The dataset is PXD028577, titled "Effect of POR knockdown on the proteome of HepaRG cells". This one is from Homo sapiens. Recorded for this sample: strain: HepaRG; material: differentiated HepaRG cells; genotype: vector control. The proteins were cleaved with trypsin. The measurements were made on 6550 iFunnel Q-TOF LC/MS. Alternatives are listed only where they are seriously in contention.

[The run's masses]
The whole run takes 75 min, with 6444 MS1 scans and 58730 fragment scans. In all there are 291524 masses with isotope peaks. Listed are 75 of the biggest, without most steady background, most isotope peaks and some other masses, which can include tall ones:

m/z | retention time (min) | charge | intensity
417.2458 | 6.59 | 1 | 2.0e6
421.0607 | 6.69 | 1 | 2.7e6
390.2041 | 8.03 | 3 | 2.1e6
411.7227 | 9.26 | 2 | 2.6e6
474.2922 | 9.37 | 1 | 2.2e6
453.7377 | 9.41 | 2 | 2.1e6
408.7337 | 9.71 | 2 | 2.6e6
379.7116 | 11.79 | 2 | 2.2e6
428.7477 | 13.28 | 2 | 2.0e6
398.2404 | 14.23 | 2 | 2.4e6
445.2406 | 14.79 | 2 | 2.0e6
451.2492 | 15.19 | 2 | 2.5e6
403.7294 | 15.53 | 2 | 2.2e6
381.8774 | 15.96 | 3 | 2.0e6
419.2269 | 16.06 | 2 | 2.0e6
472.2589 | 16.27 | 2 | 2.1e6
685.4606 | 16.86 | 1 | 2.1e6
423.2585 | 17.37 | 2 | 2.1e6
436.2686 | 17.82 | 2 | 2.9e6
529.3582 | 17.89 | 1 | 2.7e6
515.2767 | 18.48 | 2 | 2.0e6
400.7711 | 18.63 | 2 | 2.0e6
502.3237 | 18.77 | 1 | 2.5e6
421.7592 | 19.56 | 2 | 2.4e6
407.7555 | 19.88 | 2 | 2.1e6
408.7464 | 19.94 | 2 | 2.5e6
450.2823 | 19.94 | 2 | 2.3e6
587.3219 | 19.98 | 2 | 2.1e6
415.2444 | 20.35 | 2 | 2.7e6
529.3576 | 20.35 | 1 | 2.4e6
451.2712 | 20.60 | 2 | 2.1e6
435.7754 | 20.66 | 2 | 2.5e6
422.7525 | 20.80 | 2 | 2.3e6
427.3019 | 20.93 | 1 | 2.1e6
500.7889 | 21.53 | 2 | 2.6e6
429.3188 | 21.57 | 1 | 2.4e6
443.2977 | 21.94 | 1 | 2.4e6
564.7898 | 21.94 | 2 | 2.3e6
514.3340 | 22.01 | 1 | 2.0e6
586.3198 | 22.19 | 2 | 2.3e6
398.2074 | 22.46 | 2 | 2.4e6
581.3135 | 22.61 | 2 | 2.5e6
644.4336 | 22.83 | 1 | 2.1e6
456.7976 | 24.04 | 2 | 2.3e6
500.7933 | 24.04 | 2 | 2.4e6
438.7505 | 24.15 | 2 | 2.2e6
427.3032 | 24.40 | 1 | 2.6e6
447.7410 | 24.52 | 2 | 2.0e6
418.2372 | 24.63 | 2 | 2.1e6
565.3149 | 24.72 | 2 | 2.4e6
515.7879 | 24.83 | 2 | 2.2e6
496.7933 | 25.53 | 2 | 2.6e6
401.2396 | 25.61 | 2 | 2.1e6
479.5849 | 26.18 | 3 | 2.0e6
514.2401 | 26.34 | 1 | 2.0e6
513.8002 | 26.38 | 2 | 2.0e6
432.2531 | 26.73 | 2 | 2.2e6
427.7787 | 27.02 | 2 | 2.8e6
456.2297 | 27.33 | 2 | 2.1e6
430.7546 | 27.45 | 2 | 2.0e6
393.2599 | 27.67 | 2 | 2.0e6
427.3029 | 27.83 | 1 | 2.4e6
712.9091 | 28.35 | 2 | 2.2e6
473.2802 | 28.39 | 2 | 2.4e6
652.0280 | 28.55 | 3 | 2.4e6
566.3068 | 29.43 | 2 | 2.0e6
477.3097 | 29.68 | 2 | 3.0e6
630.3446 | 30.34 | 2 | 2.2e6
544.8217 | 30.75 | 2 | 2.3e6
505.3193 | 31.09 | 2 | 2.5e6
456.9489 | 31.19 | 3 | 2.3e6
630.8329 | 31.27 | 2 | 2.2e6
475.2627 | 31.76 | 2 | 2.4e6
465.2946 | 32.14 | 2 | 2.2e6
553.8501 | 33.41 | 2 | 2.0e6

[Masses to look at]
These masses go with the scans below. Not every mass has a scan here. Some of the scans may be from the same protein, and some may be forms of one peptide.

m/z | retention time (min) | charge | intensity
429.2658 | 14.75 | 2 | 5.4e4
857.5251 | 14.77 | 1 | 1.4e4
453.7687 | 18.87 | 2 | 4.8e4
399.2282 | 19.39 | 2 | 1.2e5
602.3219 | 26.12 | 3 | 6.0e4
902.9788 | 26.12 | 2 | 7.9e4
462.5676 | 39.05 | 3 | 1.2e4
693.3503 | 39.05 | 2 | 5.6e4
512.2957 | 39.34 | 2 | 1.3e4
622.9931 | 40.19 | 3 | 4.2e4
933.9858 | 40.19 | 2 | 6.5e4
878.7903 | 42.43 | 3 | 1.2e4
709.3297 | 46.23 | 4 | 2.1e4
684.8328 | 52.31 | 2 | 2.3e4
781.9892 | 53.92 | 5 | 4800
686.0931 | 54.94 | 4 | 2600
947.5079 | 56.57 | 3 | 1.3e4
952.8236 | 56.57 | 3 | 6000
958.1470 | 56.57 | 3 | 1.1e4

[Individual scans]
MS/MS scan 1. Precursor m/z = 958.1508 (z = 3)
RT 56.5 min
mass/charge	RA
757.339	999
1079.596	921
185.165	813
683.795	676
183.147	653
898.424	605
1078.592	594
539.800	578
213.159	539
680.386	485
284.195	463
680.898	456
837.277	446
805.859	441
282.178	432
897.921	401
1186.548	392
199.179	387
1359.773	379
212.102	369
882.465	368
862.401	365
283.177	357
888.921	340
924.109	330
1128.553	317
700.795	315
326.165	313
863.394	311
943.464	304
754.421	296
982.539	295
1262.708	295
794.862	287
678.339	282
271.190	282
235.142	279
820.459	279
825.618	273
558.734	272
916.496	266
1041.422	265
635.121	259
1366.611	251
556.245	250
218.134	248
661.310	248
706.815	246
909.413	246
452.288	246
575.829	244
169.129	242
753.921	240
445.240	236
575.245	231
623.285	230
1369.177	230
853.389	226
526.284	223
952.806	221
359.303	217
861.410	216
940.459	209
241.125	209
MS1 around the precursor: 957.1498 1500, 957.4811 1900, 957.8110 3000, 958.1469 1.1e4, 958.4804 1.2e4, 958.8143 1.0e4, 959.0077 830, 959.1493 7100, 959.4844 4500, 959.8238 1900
ID: no reliable match

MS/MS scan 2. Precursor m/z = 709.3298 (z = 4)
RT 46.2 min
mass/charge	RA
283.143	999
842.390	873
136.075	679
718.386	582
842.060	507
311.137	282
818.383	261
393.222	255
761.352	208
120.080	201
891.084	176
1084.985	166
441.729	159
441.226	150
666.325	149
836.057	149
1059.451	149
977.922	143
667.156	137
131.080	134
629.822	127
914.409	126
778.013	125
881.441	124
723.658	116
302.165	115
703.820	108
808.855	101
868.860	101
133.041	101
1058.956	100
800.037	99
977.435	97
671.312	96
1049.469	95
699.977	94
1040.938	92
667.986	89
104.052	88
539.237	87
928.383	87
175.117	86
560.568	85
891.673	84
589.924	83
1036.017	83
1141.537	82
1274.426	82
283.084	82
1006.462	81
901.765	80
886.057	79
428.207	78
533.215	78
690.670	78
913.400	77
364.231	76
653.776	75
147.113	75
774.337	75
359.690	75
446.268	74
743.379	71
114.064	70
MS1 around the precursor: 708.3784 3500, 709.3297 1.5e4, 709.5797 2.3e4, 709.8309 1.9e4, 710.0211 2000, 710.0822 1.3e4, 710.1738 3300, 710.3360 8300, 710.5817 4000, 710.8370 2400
ID: unassigned

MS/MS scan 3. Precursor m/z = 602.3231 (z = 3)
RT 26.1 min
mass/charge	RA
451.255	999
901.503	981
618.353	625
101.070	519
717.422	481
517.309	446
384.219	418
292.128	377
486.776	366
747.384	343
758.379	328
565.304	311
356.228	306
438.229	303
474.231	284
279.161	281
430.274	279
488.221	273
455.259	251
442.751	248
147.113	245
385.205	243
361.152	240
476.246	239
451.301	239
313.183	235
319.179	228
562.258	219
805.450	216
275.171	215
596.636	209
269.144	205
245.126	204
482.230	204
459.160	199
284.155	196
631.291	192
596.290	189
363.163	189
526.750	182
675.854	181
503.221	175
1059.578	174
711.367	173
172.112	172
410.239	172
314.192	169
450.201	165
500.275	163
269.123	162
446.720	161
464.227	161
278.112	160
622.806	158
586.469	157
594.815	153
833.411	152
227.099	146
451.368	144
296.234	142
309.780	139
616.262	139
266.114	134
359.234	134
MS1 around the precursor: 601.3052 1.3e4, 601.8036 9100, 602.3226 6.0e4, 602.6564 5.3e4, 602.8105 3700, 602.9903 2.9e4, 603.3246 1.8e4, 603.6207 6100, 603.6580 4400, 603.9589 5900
ID: ALQAAYGASAPSVTSAALR [confident]
From: Aflatoxin B1 aldehyde reductase member 2 (AKR7A2, O43488)
Annotation:
101.070 → Imm-Q
292.128 → int(AYG)
313.183 → b3
356.228 → a4
359.234 → y3
363.163 → int(AAYG)
384.219 → b4
385.205 → int(PSVT)
430.274 → y4
438.229 → b5-NH3
451.255 → y9++
455.259 → b5
486.776 → y10++
500.275 → y5-NH3
517.309 → y5
596.636 → prec-NH3+++
618.353 → y6
675.854 → y14++
711.367 → y15++
717.422 → y7
833.411 → b9
901.503 → y9
1059.578 → y11

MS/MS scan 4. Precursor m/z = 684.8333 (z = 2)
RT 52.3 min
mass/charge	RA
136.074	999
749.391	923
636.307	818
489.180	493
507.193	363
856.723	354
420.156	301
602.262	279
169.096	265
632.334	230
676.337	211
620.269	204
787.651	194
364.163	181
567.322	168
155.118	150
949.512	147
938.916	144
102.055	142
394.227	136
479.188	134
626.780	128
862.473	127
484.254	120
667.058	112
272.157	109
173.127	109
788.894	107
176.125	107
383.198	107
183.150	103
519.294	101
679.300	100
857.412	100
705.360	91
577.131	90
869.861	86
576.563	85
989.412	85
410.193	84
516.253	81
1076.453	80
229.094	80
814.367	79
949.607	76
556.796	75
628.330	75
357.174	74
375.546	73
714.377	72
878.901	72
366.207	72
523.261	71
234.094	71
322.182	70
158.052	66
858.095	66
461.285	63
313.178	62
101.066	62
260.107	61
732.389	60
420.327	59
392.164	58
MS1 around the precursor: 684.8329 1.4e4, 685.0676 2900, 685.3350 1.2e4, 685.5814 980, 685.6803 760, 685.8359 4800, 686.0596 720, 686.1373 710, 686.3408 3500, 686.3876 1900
ID: C[Pyro-carbamidomethyl]LYSLINEAFR [leaning]
From: Peroxisomal bifunctional enzyme (EHHADH, Q08426), if the peptide is right
Annotation:
102.055 → Imm-E
136.074 → Imm-Y
322.182 → y2
357.174 → int(INE)
392.164 → a3
420.156 → b3
489.180 → b4-H2O
507.193 → b4
556.796 → y9++
602.262 → b5-H2O
620.269 → b5
636.307 → y5
749.391 → y6
862.473 → y7
949.512 → y8

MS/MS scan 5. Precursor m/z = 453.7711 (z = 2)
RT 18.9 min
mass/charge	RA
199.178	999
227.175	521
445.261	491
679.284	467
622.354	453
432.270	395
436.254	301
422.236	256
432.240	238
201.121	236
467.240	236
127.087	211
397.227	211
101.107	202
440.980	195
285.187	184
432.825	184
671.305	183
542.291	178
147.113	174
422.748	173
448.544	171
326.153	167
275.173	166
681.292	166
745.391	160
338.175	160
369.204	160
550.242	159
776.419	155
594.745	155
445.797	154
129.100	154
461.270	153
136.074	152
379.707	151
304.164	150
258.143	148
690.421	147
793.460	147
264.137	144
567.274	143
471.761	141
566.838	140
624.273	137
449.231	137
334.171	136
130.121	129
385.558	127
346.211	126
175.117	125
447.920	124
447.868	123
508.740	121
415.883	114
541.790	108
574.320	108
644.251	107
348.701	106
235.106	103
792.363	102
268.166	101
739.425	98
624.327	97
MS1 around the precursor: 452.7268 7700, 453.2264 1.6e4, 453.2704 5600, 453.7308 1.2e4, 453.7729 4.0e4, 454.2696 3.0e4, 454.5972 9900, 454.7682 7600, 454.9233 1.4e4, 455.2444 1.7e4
ID: LK[Carbamyl]TVFQK [fairly confident]
From: Acetyl-CoA acetyltransferase, mitochondrial (ACAT1, P24752)
Annotation:
101.107 → Imm-K
147.113 → y1
258.143 → y2-NH3
268.166 → b2-NH3
275.173 → y2
285.187 → b2
397.227 → y6++
422.236 → y3
445.261 → prec-NH3++
622.354 → y5
776.419 → y6-NH3
793.460 → y6

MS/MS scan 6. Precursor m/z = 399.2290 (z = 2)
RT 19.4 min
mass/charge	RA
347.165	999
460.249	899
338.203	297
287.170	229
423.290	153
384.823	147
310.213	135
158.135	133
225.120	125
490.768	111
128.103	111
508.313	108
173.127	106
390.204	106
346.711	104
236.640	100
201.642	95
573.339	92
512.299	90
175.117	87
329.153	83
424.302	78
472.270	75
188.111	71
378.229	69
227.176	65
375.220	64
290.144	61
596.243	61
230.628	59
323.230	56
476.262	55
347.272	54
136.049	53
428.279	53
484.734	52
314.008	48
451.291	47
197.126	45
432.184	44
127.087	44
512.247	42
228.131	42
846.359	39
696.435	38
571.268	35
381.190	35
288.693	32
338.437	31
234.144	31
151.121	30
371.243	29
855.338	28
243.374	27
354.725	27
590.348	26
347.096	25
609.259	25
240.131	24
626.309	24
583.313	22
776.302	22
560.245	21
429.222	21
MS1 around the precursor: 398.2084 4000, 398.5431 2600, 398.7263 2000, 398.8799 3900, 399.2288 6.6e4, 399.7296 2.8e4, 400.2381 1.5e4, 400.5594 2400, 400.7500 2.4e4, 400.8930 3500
ID: unknown

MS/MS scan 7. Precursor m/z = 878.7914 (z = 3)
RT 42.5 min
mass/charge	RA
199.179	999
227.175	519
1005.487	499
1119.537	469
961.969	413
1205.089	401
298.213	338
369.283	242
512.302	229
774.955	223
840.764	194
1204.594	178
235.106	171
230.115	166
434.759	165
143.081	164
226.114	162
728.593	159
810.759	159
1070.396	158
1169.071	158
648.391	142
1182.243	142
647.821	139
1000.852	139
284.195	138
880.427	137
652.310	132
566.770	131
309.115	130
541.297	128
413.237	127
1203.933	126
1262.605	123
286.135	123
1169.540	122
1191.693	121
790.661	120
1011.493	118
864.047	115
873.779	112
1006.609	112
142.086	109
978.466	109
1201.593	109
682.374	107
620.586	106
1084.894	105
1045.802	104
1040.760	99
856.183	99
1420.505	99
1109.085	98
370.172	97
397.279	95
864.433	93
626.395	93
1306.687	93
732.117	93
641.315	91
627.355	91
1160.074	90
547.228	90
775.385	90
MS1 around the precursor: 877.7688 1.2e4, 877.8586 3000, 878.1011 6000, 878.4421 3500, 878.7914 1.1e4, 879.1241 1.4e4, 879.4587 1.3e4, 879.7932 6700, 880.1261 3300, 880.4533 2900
ID: LIAVDISPVESTGVSHFATYVAAMR [fairly confident]
From: sn-1-specific diacylglycerol lipase ABHD11 (ABHD11, Q8NFV4)
Annotation:
199.179 → a2
227.175 → b2
284.195 → int(IAV)
298.213 → b3
369.283 → a4
397.279 → b4
512.302 → b5
864.433 → y8-H2O
961.969 → y18++
1005.487 → y19++
1011.493 → y9-H2O
1119.537 → y21++
1160.074 → y22-H2O++
1169.071 → y22++
1204.594 → y23++
1205.089 → y23++ isotope

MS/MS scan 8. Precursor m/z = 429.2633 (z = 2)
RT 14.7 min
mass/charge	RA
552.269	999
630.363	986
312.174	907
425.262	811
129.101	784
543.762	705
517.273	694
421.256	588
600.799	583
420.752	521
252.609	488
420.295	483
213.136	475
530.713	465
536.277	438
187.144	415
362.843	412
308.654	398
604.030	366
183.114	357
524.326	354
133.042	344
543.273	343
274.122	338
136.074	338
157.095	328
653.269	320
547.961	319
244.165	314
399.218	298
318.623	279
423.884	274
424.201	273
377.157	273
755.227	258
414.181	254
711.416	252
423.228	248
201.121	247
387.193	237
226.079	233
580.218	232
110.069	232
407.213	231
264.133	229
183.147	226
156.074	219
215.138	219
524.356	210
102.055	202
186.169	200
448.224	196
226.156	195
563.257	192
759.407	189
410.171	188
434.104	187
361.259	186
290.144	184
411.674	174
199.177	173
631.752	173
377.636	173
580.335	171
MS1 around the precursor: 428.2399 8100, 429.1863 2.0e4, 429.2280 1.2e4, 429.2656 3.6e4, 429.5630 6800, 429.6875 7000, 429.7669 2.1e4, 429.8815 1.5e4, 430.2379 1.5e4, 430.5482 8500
ID: KVIC[Carbamidomethyl]IPK [fairly confident]
From: Aldo-keto reductase family 1 member A1 (AKR1A1, P14550)
Annotation:
129.101 → y1-H2O
133.042 → Imm-C(cam)
226.156 → y2-H2O
244.165 → y2
420.752 → prec-NH3++
517.273 → y4
630.363 → y5
711.416 → b6

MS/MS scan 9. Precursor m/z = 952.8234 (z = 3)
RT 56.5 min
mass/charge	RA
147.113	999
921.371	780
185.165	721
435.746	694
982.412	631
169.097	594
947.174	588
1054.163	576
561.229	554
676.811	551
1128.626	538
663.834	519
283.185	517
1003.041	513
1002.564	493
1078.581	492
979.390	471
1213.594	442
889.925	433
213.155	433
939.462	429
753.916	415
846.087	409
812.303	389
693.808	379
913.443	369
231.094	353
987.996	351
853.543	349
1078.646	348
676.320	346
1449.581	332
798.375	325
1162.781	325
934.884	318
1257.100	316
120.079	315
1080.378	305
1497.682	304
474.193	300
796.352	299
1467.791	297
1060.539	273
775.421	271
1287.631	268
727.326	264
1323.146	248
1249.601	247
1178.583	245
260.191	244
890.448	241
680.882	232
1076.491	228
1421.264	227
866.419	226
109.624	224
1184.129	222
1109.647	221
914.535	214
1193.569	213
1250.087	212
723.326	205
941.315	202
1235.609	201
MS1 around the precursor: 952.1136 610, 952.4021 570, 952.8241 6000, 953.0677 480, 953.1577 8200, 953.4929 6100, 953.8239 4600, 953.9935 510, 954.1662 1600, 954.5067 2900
ID: IVAFADAAVEPIDFPIAPVYAASMVLK with a calcium ion in place of two protons (+37.947 Da) (unlocalised) [doubtful]
From: Acetyl-CoA acetyltransferase, mitochondrial (ACAT1, P24752), if the peptide is right
Annotation:
120.079 → Imm-F
147.113 → y1
185.165 → a2
213.155 → b2
260.191 → y2
753.916 → y14++
1078.581 → y10
1213.594 → y23++
1235.609 → b12
1497.682 → b14

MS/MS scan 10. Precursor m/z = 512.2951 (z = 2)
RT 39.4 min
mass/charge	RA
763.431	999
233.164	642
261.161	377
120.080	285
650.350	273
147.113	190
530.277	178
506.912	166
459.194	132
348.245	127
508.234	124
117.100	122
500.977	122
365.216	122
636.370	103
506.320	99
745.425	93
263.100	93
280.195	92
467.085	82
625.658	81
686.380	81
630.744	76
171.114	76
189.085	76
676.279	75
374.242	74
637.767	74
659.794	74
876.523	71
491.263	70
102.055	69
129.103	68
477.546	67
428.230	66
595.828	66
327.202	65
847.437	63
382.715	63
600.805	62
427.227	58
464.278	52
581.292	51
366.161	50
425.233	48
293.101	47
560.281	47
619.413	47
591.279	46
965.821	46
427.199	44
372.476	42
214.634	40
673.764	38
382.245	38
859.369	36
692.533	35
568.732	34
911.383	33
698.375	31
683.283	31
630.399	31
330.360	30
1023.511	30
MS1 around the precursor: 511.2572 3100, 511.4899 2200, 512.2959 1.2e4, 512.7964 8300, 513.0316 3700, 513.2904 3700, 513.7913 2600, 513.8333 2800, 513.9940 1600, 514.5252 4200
ID: FLLDAVFAK [confident]
From: Ubiquitin carboxyl-terminal hydrolase 47 (USP47, Q96K76)
Annotation:
120.080 → Imm-F
129.103 → y1-H2O
147.113 → y1
171.114 → int(AV)
233.164 → a2
261.161 → b2
365.216 → y3
374.242 → b3
464.278 → y4
650.350 → y6
745.425 → y7-H2O
763.431 → y7
876.523 → y8

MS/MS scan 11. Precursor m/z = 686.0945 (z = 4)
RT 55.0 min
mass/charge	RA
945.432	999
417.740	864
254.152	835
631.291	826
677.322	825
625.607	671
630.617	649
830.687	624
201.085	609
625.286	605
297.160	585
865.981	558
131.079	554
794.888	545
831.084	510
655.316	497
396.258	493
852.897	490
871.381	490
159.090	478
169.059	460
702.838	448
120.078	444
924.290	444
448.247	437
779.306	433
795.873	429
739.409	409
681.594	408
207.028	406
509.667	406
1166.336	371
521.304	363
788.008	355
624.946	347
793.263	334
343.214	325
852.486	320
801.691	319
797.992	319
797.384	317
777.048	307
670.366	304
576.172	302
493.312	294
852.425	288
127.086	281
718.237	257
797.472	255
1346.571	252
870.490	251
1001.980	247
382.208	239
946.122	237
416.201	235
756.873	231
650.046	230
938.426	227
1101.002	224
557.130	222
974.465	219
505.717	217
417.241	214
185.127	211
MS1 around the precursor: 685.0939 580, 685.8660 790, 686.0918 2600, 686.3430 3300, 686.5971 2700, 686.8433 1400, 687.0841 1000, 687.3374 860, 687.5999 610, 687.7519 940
ID: GPVVPAFALWDGELLTHSGLEVPEGL plus a potassium ion in place of a proton (+37.956 Da), site not determined [tentative]
From: SPRY domain-containing protein 4 (SPRYD4, Q8WW59), if the peptide is right
Annotation:
120.078 → Imm-F
127.086 → a2
159.090 → Imm-W
254.152 → b3
493.312 → a6
521.304 → b6
681.594 → prec-H2O++++
739.409 → b8
794.888 → y15++
852.486 → b9
938.426 → y9
945.432 → y17++
1001.980 → y18++

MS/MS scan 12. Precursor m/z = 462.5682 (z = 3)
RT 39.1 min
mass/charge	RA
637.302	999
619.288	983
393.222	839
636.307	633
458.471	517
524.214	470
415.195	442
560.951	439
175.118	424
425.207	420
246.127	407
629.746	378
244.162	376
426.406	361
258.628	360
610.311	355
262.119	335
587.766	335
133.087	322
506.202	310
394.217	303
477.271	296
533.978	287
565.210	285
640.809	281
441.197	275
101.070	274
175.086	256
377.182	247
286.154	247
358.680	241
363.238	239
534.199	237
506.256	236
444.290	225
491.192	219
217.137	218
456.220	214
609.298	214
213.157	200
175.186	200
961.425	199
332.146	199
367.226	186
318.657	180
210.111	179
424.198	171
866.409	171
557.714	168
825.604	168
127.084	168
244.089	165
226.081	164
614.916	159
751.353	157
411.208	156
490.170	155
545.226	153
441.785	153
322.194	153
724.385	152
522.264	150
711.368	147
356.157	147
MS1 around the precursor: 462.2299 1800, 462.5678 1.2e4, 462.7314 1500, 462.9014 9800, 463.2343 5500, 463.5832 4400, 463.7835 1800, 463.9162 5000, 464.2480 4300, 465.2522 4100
ID: C[Carbamidomethyl]LYSLINEAFR [confident]
From: Peroxisomal bifunctional enzyme (EHHADH, Q08426)
Annotation:
175.118 → y1
246.127 → a2
318.657 → y5++
393.222 → y3
477.271 → int(LYSL)
506.202 → b4-H2O
522.264 → y4
524.214 → b4
619.288 → b5-H2O
636.307 → y5
637.302 → b5

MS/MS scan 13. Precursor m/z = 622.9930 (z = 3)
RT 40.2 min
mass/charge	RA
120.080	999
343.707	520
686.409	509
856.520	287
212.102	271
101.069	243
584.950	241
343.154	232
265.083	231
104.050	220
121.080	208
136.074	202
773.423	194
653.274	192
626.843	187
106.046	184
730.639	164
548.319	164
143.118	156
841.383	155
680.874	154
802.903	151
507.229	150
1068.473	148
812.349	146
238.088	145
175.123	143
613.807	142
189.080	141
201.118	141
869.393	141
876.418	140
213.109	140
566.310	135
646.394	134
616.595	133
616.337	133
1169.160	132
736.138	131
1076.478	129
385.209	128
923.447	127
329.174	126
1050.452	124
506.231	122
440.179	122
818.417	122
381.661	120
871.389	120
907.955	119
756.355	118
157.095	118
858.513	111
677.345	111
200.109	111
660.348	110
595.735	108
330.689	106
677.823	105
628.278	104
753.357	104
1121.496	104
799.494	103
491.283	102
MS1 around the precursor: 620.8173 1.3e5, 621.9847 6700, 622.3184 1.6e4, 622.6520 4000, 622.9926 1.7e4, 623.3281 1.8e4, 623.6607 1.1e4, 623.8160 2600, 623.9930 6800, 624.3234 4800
ID: GGPMFYASTVGLPTVLEK [fairly confident]
From: Peroxisomal bifunctional enzyme (EHHADH, Q08426)
Annotation:
104.050 → Imm-M
120.080 → Imm-F
136.074 → Imm-Y
212.102 → b3
343.707 → y6++
653.274 → b6
680.874 → y13-NH3++
686.409 → y6
799.494 → y7
856.520 → y8
1050.452 → b11-H2O
1068.473 → b11

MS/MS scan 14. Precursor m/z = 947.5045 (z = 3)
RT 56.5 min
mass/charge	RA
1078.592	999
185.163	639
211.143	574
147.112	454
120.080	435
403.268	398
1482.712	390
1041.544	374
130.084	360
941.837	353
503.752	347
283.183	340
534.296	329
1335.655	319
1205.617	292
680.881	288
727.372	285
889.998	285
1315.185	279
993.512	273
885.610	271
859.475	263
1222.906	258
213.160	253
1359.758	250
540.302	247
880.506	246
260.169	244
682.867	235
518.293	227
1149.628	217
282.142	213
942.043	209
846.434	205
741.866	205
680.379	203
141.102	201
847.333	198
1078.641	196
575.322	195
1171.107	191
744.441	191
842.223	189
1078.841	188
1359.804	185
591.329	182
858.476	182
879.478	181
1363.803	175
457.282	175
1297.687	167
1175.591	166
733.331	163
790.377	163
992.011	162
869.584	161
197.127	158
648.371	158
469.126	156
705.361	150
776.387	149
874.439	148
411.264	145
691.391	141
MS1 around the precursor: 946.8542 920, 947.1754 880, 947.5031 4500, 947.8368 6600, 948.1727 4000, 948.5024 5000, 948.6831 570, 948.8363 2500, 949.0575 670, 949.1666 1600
ID: IVAFADAAVEPIDFPIAPVYAASMVLK plus a sodium ion in place of a proton (+21.982 Da), site not determined [tentative]
From: Acetyl-CoA acetyltransferase, mitochondrial (ACAT1, P24752), if the peptide is right
Annotation:
120.080 → Imm-F
130.084 → y1-NH3
147.112 → y1
185.163 → a2
213.160 → b2
575.322 → y11++
648.371 → y6
680.379 → y13++
680.881 → y13++ isotope
858.476 → b9
992.011 → y18++
1041.544 → y19++
1078.592 → y10
1149.628 → y11
1205.617 → y23++
1359.758 → y13

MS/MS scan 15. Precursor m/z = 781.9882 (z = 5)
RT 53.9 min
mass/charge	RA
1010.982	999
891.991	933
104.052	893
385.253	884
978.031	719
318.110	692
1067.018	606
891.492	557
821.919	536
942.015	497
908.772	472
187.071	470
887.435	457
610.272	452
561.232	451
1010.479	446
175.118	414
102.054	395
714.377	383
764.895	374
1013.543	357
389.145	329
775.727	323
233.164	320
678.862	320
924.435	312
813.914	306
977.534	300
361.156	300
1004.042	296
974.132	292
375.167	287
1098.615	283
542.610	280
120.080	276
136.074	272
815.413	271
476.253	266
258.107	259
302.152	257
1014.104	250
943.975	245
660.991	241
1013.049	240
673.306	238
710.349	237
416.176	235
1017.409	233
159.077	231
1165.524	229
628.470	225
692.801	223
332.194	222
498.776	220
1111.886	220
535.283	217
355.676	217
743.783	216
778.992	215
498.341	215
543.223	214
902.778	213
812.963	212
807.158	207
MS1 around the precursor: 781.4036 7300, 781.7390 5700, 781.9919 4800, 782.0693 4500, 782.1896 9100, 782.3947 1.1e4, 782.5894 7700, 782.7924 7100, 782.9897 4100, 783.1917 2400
ID: NLHNMVFIVDPAHETTAELMNTAEMFLSNHIPLR [fairly confident]
From: UDP-glucose:glycoprotein glucosyltransferase 1 (UGGT1, Q9NYU2)
Annotation:
102.054 → Imm-E
104.052 → Imm-M
120.080 → Imm-F
175.118 → y1
385.253 → y3
416.176 → int(NTAE)
498.341 → y4
610.272 → b5
678.862 → y11++
714.377 → y12++
764.895 → y13++
821.919 → y14++
887.435 → y15++
943.975 → y16++
1010.479 → b18++
1010.982 → b18++ isotope
1067.018 → b19++

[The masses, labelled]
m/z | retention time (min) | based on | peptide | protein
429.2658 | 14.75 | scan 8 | KVIC[Carbamidomethyl]IPK | AKR1A1
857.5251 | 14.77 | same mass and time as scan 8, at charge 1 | KVIC[Carbamidomethyl]IPK | AKR1A1
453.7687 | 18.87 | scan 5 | LK[Carbamyl]TVFQK | ACAT1
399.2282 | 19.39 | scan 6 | unlabelled | -
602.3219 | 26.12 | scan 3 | ALQAAYGASAPSVTSAALR | AKR7A2
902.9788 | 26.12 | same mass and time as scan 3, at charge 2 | ALQAAYGASAPSVTSAALR | AKR7A2
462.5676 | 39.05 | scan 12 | C[Carbamidomethyl]LYSLINEAFR | EHHADH
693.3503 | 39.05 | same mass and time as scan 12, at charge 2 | C[Carbamidomethyl]LYSLINEAFR | EHHADH
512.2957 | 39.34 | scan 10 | FLLDAVFAK | USP47
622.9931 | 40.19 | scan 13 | GGPMFYASTVGLPTVLEK | EHHADH
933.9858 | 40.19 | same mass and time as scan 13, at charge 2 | GGPMFYASTVGLPTVLEK | EHHADH
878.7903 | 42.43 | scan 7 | LIAVDISPVESTGVSHFATYVAAMR | ABHD11
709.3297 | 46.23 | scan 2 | unlabelled | -
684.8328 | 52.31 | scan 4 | C[Pyro-carbamidomethyl]LYSLINEAFR (uncertain) | EHHADH, if the peptide is right
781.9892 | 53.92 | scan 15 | NLHNMVFIVDPAHETTAELMNTAEMFLSNHIPLR | UGGT1
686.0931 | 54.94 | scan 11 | GPVVPAFALWDGELLTHSGLEVPEGL with a potassium ion in place of a proton (+37.956 Da); the site is not settled (only a guess) | SPRYD4, if the peptide is right
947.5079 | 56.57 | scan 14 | IVAFADAAVEPIDFPIAPVYAASMVLK with a sodium ion in place of a proton (+21.982 Da); the site is not settled (only a guess) | ACAT1, if the peptide is right
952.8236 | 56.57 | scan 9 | IVAFADAAVEPIDFPIAPVYAASMVLK, carrying a calcium ion in place of two protons (+37.947 Da) at an undetermined site (only a guess) | ACAT1, if the peptide is right
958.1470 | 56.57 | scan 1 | unlabelled | -

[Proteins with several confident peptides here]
- Scans 12 and 13: 2 peptides of Peroxisomal bifunctional enzyme (EHHADH, Q08426). These scans cover residues 623-633 and 661-678 of its 723 residues. Scan 4 may belong here too.